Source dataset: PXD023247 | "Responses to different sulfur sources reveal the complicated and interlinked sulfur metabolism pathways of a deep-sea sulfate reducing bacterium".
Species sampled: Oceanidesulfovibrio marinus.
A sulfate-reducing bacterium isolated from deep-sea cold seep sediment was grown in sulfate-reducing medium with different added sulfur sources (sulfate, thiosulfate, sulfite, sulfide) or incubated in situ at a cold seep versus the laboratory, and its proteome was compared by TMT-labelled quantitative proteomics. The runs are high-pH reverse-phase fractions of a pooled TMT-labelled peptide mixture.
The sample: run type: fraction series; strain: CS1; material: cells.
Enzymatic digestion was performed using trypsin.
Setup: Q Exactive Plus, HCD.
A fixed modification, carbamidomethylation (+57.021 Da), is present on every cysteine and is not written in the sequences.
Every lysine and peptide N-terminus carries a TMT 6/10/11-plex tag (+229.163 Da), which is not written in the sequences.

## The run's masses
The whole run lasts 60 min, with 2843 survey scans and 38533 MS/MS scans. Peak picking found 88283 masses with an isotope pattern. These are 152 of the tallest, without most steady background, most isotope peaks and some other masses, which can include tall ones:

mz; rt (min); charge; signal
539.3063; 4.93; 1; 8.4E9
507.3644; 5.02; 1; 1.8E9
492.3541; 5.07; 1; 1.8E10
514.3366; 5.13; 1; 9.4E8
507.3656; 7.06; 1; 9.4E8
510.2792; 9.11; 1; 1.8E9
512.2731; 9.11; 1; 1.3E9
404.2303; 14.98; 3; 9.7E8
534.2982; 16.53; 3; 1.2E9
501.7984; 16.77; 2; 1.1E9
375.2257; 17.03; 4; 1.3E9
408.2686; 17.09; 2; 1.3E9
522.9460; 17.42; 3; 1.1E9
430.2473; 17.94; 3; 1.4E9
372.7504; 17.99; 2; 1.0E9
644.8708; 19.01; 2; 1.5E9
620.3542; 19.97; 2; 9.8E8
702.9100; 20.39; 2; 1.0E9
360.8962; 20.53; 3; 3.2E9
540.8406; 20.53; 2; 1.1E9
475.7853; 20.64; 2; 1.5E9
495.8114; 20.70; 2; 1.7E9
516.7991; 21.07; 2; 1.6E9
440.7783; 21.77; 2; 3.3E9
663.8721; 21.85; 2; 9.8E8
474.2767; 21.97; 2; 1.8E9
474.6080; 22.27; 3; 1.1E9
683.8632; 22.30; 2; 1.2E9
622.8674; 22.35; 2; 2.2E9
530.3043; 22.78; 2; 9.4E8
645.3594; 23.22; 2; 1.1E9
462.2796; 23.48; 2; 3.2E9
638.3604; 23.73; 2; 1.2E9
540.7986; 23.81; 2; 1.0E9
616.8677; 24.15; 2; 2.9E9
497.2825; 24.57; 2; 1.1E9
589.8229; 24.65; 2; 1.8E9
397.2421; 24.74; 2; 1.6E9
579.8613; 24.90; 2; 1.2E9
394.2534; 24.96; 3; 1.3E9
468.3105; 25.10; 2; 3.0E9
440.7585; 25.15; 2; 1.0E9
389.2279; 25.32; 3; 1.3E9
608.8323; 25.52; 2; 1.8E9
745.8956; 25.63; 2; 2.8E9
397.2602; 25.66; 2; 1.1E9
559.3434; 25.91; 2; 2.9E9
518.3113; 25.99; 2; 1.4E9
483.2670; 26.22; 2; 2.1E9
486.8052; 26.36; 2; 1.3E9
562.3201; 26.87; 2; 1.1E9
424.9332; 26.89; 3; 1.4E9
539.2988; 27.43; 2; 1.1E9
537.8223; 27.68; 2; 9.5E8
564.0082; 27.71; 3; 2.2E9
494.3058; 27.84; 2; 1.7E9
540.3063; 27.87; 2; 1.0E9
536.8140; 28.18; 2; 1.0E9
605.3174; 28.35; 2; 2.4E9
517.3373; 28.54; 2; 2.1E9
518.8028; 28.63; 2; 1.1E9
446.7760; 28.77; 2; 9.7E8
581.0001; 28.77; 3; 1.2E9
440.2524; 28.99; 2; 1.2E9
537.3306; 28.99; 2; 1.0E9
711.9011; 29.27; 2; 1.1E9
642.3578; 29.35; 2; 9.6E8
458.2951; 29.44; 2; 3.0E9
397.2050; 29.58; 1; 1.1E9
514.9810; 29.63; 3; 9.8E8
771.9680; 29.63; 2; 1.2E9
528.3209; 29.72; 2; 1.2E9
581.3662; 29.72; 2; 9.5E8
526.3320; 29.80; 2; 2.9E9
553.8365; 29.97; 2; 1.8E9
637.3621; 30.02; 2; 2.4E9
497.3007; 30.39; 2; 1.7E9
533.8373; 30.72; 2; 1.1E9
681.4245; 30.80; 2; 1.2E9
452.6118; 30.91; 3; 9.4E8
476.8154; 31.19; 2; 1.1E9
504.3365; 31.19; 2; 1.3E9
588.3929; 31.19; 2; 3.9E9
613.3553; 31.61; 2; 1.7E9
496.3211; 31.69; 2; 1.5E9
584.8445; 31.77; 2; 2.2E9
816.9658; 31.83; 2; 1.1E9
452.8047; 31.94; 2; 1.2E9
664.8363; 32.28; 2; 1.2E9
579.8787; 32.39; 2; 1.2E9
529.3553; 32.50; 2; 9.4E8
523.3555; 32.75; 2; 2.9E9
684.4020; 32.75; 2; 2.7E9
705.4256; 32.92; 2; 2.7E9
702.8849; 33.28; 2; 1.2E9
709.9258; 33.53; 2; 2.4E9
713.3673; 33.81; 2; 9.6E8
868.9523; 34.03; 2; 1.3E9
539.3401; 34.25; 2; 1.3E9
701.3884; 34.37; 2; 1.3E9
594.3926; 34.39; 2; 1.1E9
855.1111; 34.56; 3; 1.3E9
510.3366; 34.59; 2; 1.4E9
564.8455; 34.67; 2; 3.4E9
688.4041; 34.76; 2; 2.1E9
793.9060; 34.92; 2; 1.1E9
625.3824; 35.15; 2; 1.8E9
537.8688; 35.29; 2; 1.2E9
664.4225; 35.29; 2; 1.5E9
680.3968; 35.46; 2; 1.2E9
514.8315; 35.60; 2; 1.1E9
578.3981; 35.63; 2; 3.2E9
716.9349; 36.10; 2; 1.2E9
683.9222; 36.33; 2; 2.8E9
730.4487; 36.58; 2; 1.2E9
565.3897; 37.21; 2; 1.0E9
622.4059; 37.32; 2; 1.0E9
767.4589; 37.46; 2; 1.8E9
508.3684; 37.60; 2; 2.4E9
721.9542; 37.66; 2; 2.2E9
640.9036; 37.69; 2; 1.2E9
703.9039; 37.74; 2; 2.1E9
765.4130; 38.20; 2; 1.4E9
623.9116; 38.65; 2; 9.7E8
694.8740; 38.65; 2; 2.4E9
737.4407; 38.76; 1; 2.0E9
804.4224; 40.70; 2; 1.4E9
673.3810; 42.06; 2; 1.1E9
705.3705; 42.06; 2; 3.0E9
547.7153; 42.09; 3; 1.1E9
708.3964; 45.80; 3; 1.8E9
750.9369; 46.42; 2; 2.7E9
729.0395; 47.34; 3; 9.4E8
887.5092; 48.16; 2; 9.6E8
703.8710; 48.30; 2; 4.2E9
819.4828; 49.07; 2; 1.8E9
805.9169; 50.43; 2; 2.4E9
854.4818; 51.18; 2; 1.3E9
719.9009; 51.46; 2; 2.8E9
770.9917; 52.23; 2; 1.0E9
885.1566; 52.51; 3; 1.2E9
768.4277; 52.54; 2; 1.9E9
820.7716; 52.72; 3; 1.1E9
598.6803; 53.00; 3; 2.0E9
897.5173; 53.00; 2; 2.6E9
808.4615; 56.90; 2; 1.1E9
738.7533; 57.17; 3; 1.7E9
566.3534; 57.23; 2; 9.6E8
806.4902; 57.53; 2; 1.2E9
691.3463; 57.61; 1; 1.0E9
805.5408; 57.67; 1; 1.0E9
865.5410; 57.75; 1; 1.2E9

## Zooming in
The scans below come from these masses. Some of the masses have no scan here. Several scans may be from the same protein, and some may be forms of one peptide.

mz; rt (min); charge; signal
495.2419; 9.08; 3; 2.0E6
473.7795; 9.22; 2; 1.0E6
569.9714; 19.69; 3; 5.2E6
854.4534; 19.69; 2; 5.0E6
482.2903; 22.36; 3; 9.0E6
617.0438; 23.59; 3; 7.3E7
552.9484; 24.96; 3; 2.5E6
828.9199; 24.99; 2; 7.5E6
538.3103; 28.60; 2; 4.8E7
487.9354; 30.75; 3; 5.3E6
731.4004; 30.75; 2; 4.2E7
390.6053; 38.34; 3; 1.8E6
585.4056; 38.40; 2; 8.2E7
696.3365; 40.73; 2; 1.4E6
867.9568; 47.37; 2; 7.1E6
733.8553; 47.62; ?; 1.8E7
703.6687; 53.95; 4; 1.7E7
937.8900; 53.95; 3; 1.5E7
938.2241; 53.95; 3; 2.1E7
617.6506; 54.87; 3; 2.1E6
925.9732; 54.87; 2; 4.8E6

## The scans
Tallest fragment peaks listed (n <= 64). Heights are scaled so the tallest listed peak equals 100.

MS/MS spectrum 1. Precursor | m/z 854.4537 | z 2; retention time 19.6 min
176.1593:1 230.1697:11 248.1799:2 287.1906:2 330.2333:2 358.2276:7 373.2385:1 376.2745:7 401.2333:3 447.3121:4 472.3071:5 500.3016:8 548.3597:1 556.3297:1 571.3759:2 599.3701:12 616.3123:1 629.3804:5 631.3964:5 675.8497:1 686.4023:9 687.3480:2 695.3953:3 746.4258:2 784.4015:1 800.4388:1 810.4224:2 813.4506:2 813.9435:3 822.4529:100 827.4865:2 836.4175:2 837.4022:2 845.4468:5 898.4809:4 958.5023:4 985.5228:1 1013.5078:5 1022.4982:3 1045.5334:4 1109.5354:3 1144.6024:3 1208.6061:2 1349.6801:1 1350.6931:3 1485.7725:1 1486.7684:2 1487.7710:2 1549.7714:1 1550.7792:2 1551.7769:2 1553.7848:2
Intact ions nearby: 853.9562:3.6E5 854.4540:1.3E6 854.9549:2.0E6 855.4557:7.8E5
Peak identities:
ion	m/z
cleaved tag	230.1697
b(1)+	287.1906
a(2)+	373.2385
y(1)+	376.2745
b(2)+	401.2333
y(2)+	447.3121
a(3)+	472.3071
b(3)+	500.3016
y(3)+	548.3597
a(4)+	571.3759
b(4)+	599.3701
y(4)-CH4SO+	631.3964
b(5)+	686.4023
y(4)+	695.3953
y(5)-CH4SO+	746.4258
y(5)+	810.4224
prec-CH4SO++	822.4529
prec-H2O++	845.4468
b(7)+	898.4809
y(7)-CH4SO+	958.5023
b(8)+	1013.5078
y(7)+	1022.4982
y(8)-CH4SO+	1045.5334
y(8)+	1109.5354
y(9)-CH4SO+	1144.6024
y(9)+	1208.6061
First choice: GNVVSPDDM[+15.9949]TAK
Reliability: firm
Next best: nothing close

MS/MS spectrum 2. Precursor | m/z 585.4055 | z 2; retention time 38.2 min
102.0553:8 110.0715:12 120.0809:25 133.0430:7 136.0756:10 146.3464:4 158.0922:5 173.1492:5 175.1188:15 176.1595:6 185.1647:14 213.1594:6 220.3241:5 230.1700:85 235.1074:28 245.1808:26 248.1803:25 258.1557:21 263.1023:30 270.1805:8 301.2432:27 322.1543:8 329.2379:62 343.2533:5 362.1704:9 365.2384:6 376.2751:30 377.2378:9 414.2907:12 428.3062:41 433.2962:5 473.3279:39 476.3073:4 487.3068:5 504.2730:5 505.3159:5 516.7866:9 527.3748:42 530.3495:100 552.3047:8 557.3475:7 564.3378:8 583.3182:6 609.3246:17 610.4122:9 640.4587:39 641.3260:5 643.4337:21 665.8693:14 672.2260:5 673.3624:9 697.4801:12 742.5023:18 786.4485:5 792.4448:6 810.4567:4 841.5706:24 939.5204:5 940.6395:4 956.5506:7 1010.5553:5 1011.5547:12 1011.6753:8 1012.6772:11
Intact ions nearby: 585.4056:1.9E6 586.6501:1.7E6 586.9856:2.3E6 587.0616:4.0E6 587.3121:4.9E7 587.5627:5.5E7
Peak identities:
ion	m/z
cleaved tag	230.1700
a(1)+	301.2432
b(1)+	329.2379
y(1)+	376.2751
b(2)+	428.3062
y(2)+	433.2962
b(3)+	527.3748
y(3)+	530.3495
b(4)+	640.4587
y(4)+	643.4337
y(5)+	742.5023
y(6)+	841.5706
First choice: VVVIPGK
Reliability: firm
Next best: nothing close

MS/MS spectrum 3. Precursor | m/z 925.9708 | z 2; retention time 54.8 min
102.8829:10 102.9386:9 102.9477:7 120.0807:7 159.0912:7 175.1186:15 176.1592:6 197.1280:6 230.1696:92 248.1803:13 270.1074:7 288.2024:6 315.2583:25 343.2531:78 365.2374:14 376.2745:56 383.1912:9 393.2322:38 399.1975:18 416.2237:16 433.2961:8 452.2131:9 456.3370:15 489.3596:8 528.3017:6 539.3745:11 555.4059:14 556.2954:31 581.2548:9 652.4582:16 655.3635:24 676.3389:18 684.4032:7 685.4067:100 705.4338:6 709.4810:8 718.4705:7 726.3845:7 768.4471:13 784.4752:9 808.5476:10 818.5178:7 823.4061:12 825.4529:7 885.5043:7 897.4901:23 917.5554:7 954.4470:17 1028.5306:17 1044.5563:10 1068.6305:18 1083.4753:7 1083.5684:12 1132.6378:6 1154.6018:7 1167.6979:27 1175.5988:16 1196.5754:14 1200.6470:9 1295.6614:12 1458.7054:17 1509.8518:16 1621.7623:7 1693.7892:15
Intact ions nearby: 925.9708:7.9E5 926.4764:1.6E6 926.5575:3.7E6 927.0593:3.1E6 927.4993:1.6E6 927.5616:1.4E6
Peak identities:
ion	m/z
immonium F	120.0807
y(1)+	175.1186
cleaved tag	230.1696
a(1)+	365.2374
b(1)+	393.2322
y(4)-NH3+	399.1975
y(4)+	416.2237
a(2)+	528.3017
b(2)+	556.2954
b(3)+	655.3635
y(6)+	676.3389
b(4)+	768.4471
y(7)+	823.4061
b(5)+	897.4901
y(8)+	954.4470
b(6)+	1028.5306
b(7)+	1175.5988
y(10)+	1196.5754
y(12)+	1458.7054
First choice: YYVLEMFPYPSGR
Reliability: firm
Next best: nothing close
Likely also present: LPVIGVMEVPPDK (2+), giving y(1)+ 376.2745, b(3)+ 539.3745, b(4)+ 652.4582, y(4)+ 685.4067, b(5)+ 709.4810, y(5)+ 784.4752, b(6)+ 808.5476, y(7)+ 1044.5563, b(8)+ 1068.6305, b(9)+ 1167.6979, y(9)+ 1200.6470, y(12)+ 1509.8518

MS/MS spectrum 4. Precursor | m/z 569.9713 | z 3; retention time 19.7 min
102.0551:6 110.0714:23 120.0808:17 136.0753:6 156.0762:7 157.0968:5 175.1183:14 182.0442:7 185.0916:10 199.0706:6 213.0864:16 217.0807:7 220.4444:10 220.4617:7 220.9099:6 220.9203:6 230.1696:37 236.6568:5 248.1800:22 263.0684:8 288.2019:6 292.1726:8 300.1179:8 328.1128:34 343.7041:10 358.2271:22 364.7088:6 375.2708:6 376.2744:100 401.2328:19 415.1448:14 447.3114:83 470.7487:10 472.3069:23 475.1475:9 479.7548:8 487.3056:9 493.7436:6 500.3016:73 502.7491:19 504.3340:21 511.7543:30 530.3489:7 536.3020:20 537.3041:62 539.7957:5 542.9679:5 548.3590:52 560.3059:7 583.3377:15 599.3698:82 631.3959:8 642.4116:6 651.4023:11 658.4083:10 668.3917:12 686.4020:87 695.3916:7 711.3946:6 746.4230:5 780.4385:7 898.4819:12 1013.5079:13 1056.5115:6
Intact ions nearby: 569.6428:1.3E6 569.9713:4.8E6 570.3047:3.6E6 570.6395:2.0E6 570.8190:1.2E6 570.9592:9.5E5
Same neutral mass as scan 1, in a different charge state and at about the same time. Shared peaks include scan 1's b(4)+, b(5)+, b(7)+, b(8)+, y(1)+, y(2)+, y(3)+ and y(4)+.
Peak identities:
ion	m/z
SP-CO internal	157.0968
SP internal	185.0916
PD internal	213.0864
cleaved tag	230.1696
DM[+15.9949] internal	263.0684
SPD internal	300.1179
PDD internal	328.1128
y(1)+	376.2744
b(2)+	401.2328
SPDD internal	415.1448
y(2)+	447.3114
a(3)+	472.3069
PDDM[+15.9949] internal	475.1475
y(7)-CH4SO++	479.7548
b(3)+	500.3016
y(7)-H2O++	502.7491
y(7)++	511.7543
y(3)-H2O+	530.3489
y(3)+	548.3590
b(4)+	599.3698
y(4)-CH4SO+	631.3959
a(5)+	658.4083
b(5)-H2O+	668.3917
b(5)+	686.4020
y(4)+	695.3916
y(5)-CH4SO+	746.4230
b(7)+	898.4819
b(8)+	1013.5079
First choice: GNVVSPDDM[+15.9949]TAK
Reliability: firm
Next best: nothing close

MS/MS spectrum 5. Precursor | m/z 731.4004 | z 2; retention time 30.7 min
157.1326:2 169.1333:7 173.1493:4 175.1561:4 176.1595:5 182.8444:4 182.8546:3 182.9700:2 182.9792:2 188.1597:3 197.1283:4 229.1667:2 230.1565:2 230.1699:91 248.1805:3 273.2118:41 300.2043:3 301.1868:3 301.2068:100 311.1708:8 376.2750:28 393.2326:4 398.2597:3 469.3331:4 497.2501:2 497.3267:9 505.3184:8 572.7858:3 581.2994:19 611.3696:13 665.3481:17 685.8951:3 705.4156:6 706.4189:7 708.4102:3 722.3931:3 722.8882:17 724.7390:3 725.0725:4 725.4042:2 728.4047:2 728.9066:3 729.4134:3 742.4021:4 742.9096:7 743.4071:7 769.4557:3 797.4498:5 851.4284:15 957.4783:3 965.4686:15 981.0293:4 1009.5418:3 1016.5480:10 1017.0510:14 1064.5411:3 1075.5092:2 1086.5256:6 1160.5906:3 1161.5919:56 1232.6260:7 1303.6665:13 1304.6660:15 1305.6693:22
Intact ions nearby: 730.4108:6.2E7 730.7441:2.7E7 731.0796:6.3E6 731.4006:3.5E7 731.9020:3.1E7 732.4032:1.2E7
Peak identities:
ion	m/z
PV-CO internal	169.1333
PV internal	197.1283
cleaved tag	230.1699
a(1)+	273.2118
b(1)+	301.2068
PVN internal	311.1708
y(1)+	376.2750
b(2)+	398.2597
a(3)+	469.3331
PVNW internal	497.2501
b(3)+	497.3267
y(2)+	505.3184
y(7)-NH3++	572.7858
y(7)++	581.2994
b(4)+	611.3696
y(3)+	665.3481
prec-H2O++	722.3931
prec-NH3++	722.8882
a(5)+	769.4557
b(5)+	797.4498
y(4)+	851.4284
b(6)+	957.4783
y(5)+	965.4686
y(6)+	1064.5411
b(7)+	1086.5256
y(7)+	1161.5919
First choice: APVNWCEK
Reliability: firm
Next best: nothing close

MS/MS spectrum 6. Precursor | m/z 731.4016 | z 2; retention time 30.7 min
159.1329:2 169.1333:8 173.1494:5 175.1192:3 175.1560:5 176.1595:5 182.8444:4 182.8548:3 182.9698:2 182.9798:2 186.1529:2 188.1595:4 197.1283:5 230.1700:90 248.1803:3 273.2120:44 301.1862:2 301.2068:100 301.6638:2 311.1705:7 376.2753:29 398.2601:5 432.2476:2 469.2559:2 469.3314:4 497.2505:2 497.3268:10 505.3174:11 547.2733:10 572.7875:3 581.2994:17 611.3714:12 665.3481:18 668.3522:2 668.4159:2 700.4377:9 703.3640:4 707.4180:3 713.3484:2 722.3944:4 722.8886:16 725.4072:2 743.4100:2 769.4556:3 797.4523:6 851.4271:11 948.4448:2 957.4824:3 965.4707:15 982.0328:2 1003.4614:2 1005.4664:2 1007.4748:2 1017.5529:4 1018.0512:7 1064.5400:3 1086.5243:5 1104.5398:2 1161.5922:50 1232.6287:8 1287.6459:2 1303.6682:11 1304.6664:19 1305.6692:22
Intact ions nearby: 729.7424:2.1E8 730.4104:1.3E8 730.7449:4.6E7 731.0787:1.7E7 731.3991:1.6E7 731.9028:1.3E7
Same precursor as scan 5 and at about the same time. Shared peaks include scan 5's y(1)+, y(2)+, y(3)+, y(4)+, y(5)+, y(6)+, y(7)+ and y(7)++.
Peak identities:
ion	m/z
PV-CO internal	169.1333
PV internal	197.1283
cleaved tag	230.1700
a(1)+	273.2120
b(1)+	301.2068
PVN internal	311.1705
y(1)+	376.2753
b(2)+	398.2601
a(3)+	469.3314
PVNW internal	497.2505
b(3)+	497.3268
y(2)+	505.3174
y(7)-NH3++	572.7875
y(7)++	581.2994
b(4)+	611.3714
y(3)+	665.3481
prec-H2O++	722.3944
prec-NH3++	722.8886
a(5)+	769.4556
b(5)+	797.4523
y(4)+	851.4271
y(5)-NH3+	948.4448
b(6)+	957.4824
y(5)+	965.4707
y(6)+	1064.5400
b(7)+	1086.5243
y(7)+	1161.5922
First choice: APVNWCEK
Reliability: firm
Next best: nothing close

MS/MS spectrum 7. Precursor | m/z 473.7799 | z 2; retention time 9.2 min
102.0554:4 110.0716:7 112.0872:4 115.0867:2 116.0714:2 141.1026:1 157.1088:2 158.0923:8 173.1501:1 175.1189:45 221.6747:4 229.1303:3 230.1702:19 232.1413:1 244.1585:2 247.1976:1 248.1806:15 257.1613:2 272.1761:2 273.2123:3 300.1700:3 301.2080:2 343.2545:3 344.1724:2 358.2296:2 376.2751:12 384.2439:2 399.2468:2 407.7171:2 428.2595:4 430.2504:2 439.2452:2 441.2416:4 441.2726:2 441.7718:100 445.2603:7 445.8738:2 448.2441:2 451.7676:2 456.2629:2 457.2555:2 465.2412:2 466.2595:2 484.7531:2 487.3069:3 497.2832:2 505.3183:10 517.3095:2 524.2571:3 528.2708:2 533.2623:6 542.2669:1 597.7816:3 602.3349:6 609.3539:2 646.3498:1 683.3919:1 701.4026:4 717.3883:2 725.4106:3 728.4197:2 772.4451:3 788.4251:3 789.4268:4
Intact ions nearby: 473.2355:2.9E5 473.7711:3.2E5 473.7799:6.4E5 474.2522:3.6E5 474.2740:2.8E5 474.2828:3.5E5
Peak identities:
ion	m/z
immonium E	102.0554
immonium R-NH3	112.0872
y(1)-H2O+	157.1088
y(1)-NH3+	158.0923
y(1)+	175.1189
y(2)-NH3+	229.1303
cleaved tag	230.1702
a(1)+	273.2123
b(1)+	301.2080
y(4)-H2O+	428.2595
b(2)+	430.2504
y(5)+	517.3095
b(4)+	602.3349
y(6)+	646.3498
b(5)-H2O+	683.3919
b(5)+	701.4026
b(6)+	772.4451
First choice: AEATVAR
Reliability: good
Next best: nothing close

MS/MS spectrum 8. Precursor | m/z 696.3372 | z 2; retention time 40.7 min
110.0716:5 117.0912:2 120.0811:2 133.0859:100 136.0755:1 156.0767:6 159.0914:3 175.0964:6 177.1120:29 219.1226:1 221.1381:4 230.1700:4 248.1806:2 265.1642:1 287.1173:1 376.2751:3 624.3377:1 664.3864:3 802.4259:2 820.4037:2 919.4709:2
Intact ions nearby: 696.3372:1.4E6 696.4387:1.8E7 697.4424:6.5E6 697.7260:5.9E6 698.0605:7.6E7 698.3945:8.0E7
Peak identities:
ion	m/z
immonium H	110.0716
immonium F	120.0811
y(1)+	156.0767
immonium W	159.0914
cleaved tag	230.1700
y(2)+	287.1173
b(5)+	820.4037
b(6)+	919.4709
First choice: GQEFEVWMH
Reliability: good
Next best: nothing close

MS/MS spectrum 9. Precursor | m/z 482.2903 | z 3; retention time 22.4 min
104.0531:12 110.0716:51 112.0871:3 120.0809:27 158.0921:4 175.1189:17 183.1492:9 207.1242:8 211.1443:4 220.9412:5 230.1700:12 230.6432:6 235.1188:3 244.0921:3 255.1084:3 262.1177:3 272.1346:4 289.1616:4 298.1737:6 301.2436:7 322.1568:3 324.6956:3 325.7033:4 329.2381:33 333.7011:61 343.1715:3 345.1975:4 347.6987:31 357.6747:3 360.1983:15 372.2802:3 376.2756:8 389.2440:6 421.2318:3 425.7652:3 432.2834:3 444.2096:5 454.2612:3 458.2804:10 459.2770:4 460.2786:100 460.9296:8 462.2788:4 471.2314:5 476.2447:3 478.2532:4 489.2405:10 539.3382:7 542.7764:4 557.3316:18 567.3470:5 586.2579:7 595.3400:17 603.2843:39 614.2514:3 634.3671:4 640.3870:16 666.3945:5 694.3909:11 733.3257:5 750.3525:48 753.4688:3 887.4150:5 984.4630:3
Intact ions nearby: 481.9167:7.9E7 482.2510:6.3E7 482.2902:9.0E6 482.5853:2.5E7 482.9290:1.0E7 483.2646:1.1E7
Peak identities:
ion	m/z
immonium H	110.0716
cleaved tag	230.1700
b(3)++	298.1737
a(1)+	301.2436
b(1)+	329.2381
y(1)+	376.2756
y(5)++	425.7652
b(2)+	458.2804
y(2)+	539.3382
a(3)+	567.3470
b(3)+	595.3400
y(3)+	640.3870
y(4)+	753.4688
First choice: VEHPLTYK
Reliability: firm
Next best: nothing close
Likely also present: VMPHFNEANR (3+), giving y(1)+ 175.1189, y(2)+ 289.1616, y(3)+ 360.1983, b(2)+ 460.2786, y(4)+ 489.2405, b(3)+ 557.3316, y(5)+ 603.2843, b(4)+ 694.3909, y(6)+ 750.3525, y(7)+ 887.4150, y(8)+ 984.4630

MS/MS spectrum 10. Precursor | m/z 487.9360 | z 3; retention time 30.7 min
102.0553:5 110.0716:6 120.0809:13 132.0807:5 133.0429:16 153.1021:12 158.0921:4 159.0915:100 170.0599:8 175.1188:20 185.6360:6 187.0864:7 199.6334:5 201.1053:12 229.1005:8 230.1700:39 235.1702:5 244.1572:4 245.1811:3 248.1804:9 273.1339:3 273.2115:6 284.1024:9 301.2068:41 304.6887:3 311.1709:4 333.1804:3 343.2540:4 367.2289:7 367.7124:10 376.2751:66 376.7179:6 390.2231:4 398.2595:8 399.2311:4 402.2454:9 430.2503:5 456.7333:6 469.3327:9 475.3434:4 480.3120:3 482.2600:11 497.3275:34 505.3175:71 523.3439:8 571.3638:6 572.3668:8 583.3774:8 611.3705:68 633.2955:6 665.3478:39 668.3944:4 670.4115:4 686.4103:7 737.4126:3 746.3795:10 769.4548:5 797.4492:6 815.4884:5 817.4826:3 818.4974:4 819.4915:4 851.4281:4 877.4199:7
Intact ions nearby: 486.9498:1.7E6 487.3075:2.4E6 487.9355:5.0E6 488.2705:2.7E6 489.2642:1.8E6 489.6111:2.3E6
Same neutral mass as scan 5, in a different charge state and at about the same time. The peaks in common include that scan's b(2)+, b(3)+, b(4)+, b(5)+, y(1)+, y(2)+, y(3)+ and y(4)+.
Peak identities:
ion	m/z
immonium E	102.0553
immonium C(cam)	133.0429
immonium W	159.0915
cleaved tag	230.1700
y(2)-H2O++	244.1572
a(1)+	273.2115
b(1)+	301.2068
PVN internal	311.1709
y(3)++	333.1804
y(1)+	376.2751
b(2)+	398.2595
a(3)+	469.3327
prec-NH3+++	482.2600
b(3)+	497.3275
y(2)+	505.3175
a(4)+	583.3774
b(4)+	611.3705
y(3)+	665.3478
a(5)+	769.4548
b(5)+	797.4492
y(4)+	851.4281
First choice: APVNWCEK
Reliability: firm
Next best: nothing close

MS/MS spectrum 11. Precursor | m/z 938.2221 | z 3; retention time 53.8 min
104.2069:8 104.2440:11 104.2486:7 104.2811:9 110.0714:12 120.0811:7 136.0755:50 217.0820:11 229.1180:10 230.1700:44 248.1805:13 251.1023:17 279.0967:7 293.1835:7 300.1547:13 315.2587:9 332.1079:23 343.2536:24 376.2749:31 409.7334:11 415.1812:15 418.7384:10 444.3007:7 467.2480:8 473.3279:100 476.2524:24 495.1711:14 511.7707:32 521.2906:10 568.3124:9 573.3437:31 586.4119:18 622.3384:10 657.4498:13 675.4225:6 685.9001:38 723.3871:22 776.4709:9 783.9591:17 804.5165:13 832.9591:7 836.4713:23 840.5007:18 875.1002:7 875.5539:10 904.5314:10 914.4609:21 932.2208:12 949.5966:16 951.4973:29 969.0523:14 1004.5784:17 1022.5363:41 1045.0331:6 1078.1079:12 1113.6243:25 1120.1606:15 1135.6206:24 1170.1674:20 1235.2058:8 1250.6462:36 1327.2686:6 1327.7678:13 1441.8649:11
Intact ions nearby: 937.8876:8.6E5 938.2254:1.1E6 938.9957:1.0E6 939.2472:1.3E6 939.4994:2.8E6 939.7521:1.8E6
Peak identities:
ion	m/z
immonium F	120.0811
cleaved tag	230.1700
a(1)+	315.2587
b(1)+	343.2536
y(1)+	376.2749
b(2)+	444.3007
y(2)+	473.3279
b(3)+	573.3437
y(3)+	586.4119
y(4)+	657.4498
b(8)++	685.9001
b(10)++	783.9591
y(5)+	804.5165
b(11)++	840.5007
y(6)+	875.5539
b(12)++	904.5314
b(6)+	914.4609
y(13)++	949.5966
b(13)++	969.0523
b(15)++	1078.1079
b(16)++	1113.6243
y(16)++	1120.1606
b(17)++	1170.1674
y(18)++	1235.2058
y(11)+	1441.8649
First choice: ITEPEDVKPVLQEAFALPK picked at isotope +1
Reliability: firm
Next best: nothing close

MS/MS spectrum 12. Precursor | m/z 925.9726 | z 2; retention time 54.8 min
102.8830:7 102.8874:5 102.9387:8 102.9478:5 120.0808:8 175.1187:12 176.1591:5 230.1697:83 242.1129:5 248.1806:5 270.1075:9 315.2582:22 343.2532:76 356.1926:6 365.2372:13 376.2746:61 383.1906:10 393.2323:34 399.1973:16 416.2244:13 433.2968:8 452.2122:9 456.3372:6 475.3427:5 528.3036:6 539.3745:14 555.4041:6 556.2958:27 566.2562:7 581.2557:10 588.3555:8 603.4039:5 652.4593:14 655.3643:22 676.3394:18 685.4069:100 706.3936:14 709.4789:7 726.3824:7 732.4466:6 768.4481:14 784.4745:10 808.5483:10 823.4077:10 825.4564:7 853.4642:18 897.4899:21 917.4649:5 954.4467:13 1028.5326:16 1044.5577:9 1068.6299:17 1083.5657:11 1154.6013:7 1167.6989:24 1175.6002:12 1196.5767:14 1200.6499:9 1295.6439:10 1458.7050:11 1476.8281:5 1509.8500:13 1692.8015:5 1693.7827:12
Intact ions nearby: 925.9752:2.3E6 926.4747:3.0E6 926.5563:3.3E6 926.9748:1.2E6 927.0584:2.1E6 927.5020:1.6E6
Same precursor as scan 3 and at about the same time. Shared peaks include scan 3's b(7)+, y(1)+, y(4)+, y(6)+, y(7)+, y(8)+, y(10)+ and y(12)+.
Peak identities:
ion	m/z
immonium F	120.0808
y(1)+	175.1187
cleaved tag	230.1697
PSG internal	242.1129
a(1)+	365.2372
b(1)+	393.2323
y(4)-NH3+	399.1973
y(4)+	416.2244
a(2)+	528.3036
b(2)+	556.2958
b(3)+	655.3643
y(6)+	676.3394
b(4)+	768.4481
y(7)+	823.4077
b(5)+	897.4899
y(8)+	954.4467
b(6)+	1028.5326
b(7)+	1175.6002
y(10)+	1196.5767
y(11)+	1295.6439
y(12)+	1458.7050
First choice: YYVLEMFPYPSGR
Reliability: firm
Next best: nothing close
Likely also present: LPVIGVMEVPPDK (2+), giving y(1)+ 376.2746, b(3)+ 539.3745, y(3)+ 588.3555, b(4)+ 652.4593, y(4)+ 685.4069, b(5)+ 709.4789, y(5)+ 784.4745, b(6)+ 808.5483, y(7)+ 1044.5577, b(8)+ 1068.6299, b(9)+ 1167.6989, y(9)+ 1200.6499, b(12)+ 1476.8281, y(12)+ 1509.8500

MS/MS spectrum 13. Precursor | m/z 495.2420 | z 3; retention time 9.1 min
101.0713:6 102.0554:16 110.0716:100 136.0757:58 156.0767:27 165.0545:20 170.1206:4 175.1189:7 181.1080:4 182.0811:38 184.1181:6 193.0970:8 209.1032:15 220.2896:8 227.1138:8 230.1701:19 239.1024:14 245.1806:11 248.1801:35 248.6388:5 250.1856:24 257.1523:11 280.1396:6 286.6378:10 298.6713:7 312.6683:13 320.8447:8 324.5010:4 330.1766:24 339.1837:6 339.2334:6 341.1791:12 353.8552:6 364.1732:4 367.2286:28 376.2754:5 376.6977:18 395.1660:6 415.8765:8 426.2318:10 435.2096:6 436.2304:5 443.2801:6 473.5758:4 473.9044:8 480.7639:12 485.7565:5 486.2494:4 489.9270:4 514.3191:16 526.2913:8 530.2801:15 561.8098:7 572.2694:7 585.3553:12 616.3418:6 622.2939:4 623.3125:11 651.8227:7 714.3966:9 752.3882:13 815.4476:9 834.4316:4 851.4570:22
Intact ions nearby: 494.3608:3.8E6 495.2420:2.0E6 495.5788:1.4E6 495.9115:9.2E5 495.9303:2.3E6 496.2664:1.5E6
Peak identities:
ion	m/z
immonium Q	101.0713
immonium E	102.0554
immonium H	110.0716
immonium Y	136.0757
HA-CO internal	181.1080
y(1)+	182.0811
b(1)++	184.1181
HA internal	209.1032
cleaved tag	230.1701
y(2)+	239.1024
b(2)++	248.6388
HAA internal	280.1396
b(3)++	312.6683
a(1)+	339.2334
b(4)++	341.1791
b(1)+	367.2286
b(5)++	376.6977
HAAD internal	395.1660
b(6)++	426.2318
b(7)-H2O++	485.7565
b(7)-NH3++	486.2494
b(8)++	530.2801
b(10)++	623.3125
b(11)++	651.8227
b(5)+	752.3882
b(6)-NH3+	834.4316
b(6)+	851.4570
First choice: HEQGAVHAADGY
Reliability: firm
Next best: nothing close

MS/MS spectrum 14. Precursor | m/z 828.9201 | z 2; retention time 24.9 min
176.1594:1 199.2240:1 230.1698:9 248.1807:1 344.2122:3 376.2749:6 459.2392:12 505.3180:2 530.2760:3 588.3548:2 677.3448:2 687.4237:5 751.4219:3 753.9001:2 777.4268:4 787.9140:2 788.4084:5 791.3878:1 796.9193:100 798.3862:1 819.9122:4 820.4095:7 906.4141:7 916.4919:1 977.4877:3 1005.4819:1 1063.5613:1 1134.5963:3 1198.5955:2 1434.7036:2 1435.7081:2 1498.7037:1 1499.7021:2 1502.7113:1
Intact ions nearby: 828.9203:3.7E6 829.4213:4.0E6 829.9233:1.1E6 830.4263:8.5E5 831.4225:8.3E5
Peak identities:
ion	m/z
cleaved tag	230.1698
b(1)+	344.2122
y(1)+	376.2749
b(2)+	459.2392
y(2)+	505.3180
b(3)+	530.2760
y(3)-CH4SO+	588.3548
b(4)+	677.3448
y(4)-CH4SO+	687.4237
y(4)+	751.4219
b(5)+	791.3878
prec-CH4SO++	796.9193
prec-H2O++	819.9122
prec-NH3++	820.4095
b(6)+	906.4141
y(6)-CH4SO+	916.4919
a(7)+	977.4877
b(7)+	1005.4819
y(7)-CH4SO+	1063.5613
y(8)-CH4SO+	1134.5963
y(8)+	1198.5955
First choice: NDAFNDVM[+15.9949]EK
Reliability: firm
Next best: nothing close

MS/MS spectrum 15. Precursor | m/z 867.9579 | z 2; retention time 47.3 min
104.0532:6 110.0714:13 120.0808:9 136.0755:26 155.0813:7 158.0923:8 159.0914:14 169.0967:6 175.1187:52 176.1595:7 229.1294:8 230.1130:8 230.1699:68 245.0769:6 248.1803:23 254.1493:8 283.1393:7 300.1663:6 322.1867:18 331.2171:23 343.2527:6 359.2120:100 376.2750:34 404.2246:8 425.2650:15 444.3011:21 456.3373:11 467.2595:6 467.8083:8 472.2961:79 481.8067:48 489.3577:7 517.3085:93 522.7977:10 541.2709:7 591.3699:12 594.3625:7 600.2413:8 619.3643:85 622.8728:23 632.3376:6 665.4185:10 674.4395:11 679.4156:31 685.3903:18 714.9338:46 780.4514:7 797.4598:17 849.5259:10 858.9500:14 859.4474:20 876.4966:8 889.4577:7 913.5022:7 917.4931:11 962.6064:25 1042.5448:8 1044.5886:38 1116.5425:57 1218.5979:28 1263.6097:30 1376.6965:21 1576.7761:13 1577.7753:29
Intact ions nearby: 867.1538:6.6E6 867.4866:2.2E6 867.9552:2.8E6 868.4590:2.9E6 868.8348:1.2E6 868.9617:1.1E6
Peak identities:
ion	m/z
immonium F	120.0808
y(1)-NH3+	158.0923
immonium W	159.0914
y(1)+	175.1187
y(2)-NH3+	229.1294
SAA internal	230.1130
cleaved tag	230.1699
y(3)-NH3+	300.1663
a(1)+	331.2171
b(1)+	359.2120
y(4)+	404.2246
a(2)+	444.3011
b(2)+	472.2961
y(5)+	517.3085
a(3)+	591.3699
PSNWD internal	600.2413
b(3)+	619.3643
y(6)+	632.3376
prec-H2O++	858.9500
prec-NH3++	859.4474
b(6)+	917.4931
y(10)+	1116.5425
b(8)+	1218.5979
y(11)+	1263.6097
y(12)+	1376.6965
First choice: EIFPSNWDLSAAR
Reliability: firm
Next best: nothing close

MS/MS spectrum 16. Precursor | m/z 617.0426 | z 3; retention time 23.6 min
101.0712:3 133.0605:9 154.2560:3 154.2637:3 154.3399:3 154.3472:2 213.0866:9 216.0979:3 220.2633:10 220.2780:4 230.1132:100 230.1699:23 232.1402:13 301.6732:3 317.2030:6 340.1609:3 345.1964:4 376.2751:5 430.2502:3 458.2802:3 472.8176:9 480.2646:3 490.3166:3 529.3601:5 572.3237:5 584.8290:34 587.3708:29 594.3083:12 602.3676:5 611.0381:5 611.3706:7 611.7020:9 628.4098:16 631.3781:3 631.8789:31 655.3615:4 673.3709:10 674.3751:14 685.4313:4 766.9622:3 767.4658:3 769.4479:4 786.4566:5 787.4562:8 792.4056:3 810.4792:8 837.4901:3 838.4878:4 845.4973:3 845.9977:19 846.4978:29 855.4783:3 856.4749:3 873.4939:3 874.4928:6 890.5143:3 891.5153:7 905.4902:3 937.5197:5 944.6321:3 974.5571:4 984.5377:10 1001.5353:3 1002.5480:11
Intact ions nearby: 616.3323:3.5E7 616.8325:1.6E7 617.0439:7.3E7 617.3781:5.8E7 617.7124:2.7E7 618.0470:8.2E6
Peak identities:
ion	m/z
cleaved tag	230.1699
b(1)+	317.2030
y(1)+	376.2751
y(4)++	472.8176
b(2)+	480.2646
y(2)+	490.3166
y(5)++	529.3601
y(3)+	587.3708
b(3)+	594.3083
prec-H2O+++	611.0381
prec-NH3+++	611.3706
prec-NH3+++ isotope	611.7020
y(7)++	628.4098
b(7)++	631.8789
y(8)++	685.4313
y(9)++	766.9622
y(9)++ isotope	767.4658
b(5)+	792.4056
b(6)+	905.4902
y(4)+	944.6321
First choice: SYNPTIKPNK
Reliability: firm
Next best: nothing close

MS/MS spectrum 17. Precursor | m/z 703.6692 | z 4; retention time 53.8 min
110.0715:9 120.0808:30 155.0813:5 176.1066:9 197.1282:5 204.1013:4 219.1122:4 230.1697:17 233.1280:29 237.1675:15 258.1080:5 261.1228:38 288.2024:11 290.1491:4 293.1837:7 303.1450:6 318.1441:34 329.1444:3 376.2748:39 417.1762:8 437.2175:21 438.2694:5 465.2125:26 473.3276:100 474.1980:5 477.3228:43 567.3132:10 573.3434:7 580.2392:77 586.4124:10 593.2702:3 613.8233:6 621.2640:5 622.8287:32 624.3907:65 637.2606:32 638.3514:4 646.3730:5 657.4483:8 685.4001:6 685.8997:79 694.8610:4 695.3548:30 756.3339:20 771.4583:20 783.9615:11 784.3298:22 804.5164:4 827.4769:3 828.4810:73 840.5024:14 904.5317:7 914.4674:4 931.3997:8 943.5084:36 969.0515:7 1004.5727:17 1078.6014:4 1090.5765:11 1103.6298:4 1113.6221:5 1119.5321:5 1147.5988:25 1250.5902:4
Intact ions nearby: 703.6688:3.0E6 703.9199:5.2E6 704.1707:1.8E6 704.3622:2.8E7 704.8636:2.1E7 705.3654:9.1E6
Peak identities:
ion	m/z
immonium F	120.0808
cleaved tag	230.1697
y(2)++	237.1675
AFA internal	290.1491
QEA internal	329.1444
y(1)+	376.2748
PVLQ internal	438.2694
y(2)+	473.3276
PVLQE internal	567.3132
b(3)+	573.3434
y(3)+	586.4124
PVLQEA internal	638.3514
y(4)+	657.4483
b(8)++	685.8997
b(10)++	783.9615
y(5)+	804.5164
b(11)++	840.5024
b(12)++	904.5317
b(6)+	914.4674
b(13)++	969.0515
b(14)++	1004.5727
b(16)++	1113.6221
First choice: ITEPEDVKPVLQEAFALPK
Reliability: firm
Next best: nothing close

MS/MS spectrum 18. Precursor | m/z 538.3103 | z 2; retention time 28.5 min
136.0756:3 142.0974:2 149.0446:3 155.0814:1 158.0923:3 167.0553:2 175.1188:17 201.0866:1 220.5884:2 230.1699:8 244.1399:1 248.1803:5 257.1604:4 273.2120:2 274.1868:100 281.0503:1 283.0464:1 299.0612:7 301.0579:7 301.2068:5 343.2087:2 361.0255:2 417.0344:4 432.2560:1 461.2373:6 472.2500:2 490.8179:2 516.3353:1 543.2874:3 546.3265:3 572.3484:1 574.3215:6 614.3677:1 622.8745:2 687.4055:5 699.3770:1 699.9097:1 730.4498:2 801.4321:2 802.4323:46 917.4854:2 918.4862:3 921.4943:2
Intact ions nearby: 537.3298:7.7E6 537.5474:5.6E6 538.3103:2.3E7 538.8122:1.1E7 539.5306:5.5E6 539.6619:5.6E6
Peak identities:
ion	m/z
y(1)-NH3+	158.0923
y(1)+	175.1188
cleaved tag	230.1699
y(2)-NH3+	257.1604
a(1)+	273.2120
y(2)+	274.1868
b(1)+	301.2068
b(2)+	461.2373
a(3)+	546.3265
b(3)+	574.3215
b(4)+	687.4055
b(5)+	802.4323
First choice: ACIIDVR
Reliability: good
Next best: nothing close

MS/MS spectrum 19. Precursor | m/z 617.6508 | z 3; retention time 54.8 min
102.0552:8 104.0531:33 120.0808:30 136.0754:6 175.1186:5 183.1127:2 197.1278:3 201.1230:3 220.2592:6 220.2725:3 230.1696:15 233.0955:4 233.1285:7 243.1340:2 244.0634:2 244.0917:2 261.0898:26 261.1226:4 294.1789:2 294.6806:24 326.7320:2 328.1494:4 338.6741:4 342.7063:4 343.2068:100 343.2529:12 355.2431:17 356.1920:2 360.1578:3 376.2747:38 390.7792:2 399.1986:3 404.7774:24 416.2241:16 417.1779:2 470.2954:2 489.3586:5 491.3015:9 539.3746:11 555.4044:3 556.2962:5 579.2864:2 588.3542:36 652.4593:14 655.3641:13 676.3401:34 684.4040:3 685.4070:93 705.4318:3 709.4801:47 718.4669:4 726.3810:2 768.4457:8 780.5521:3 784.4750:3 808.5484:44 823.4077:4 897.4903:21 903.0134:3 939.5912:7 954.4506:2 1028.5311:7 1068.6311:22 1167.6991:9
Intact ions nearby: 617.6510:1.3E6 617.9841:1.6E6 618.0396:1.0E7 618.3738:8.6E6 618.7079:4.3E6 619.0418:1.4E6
The same neutral mass as scan 12, in a different charge state and at about the same time. Recurring here: scan 12's b(4)+, b(5)+, b(6)+, y(1)+, y(4)+, y(6)+, y(7)+ and y(8)+.
Peak identities:
ion	m/z
immonium E	102.0552
immonium M	104.0531
immonium F	120.0808
immonium Y	136.0754
y(1)+	175.1186
cleaved tag	230.1696
y(6)++	338.6741
y(4)-NH3+	399.1986
y(4)+	416.2241
b(2)+	556.2962
y(5)+	579.2864
b(3)+	655.3641
y(6)+	676.3401
b(4)+	768.4457
y(7)+	823.4077
b(5)+	897.4903
y(8)+	954.4506
b(6)+	1028.5311
First choice: YYVLEMFPYPSGR
Reliability: firm
Next best: nothing close
Likely also present: LPVIGVMEVPPDK (3+), giving y(1)+ 376.2747, y(2)+ 491.3015, b(3)+ 539.3746, y(3)+ 588.3542, b(4)+ 652.4593, y(4)+ 685.4070, b(5)+ 709.4801, y(5)+ 784.4750, b(6)+ 808.5484, b(7)+ 939.5912, b(8)+ 1068.6311, b(9)+ 1167.6991

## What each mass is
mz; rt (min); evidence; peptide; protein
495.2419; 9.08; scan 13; HEQGAVHAADGY; ilvB
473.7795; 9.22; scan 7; AEATVAR; PilZ domain-containing protein (A0A6P1ZFC7)
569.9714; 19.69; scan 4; GNVVSPDDM[+15.9949]TAK; leuS
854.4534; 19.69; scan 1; GNVVSPDDM[+15.9949]TAK; leuS
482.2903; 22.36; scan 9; VEHPLTYK; ilvB
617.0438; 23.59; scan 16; SYNPTIKPNK; ilvB
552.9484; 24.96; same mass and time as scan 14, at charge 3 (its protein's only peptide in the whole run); NDAFNDVM[+15.9949]EK; Flavodoxin family protein (A0A6P1ZI48) (rests on one peptide)
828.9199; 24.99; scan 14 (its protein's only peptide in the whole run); NDAFNDVM[+15.9949]EK; Flavodoxin family protein (A0A6P1ZI48) (rests on one peptide)
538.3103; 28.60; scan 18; ACIIDVR; ilvB
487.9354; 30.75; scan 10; APVNWCEK; leuS
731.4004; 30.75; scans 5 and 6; APVNWCEK; leuS
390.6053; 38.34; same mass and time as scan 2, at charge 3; VVVIPGK; leuS
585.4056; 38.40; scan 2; VVVIPGK; leuS
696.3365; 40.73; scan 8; GQEFEVWMH; PilZ domain-containing protein (A0A6P1ZFC7)
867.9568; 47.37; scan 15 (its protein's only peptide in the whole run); EIFPSNWDLSAAR; OmpA-like domain-containing protein (A0ABX6NLI8) (rests on one peptide)
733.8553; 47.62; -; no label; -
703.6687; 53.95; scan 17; ITEPEDVKPVLQEAFALPK; ilvB
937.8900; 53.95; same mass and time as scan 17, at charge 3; ITEPEDVKPVLQEAFALPK; ilvB
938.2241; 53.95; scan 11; ITEPEDVKPVLQEAFALPK picked at isotope +1; ilvB
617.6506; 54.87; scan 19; YYVLEMFPYPSGR; leuS
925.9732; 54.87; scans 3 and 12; YYVLEMFPYPSGR; leuS

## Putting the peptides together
- Scans 1, 2, 3, 4, 5, 6, 10, 12 and 19: 4 peptides of Leucine--tRNA ligase (leuS, A0ABX6NDF9). These scans cover residues 34-46, 153-160, 589-600 and 823-829 of its 836 residues.
- Scans 7 and 8: 2 peptides of PilZ domain-containing protein (DQK91_14570, A0A6P1ZFC7). These scans cover residues 21-29 and 66-72 of its 124 residues.
- Scans 9, 11, 13, 16, 17 and 18: 5 peptides of Acetolactate synthase (ilvB, A0A6P1ZJL3). These scans cover residues 48-59, 180-189, 356-363 and 523-548 of its 571 residues.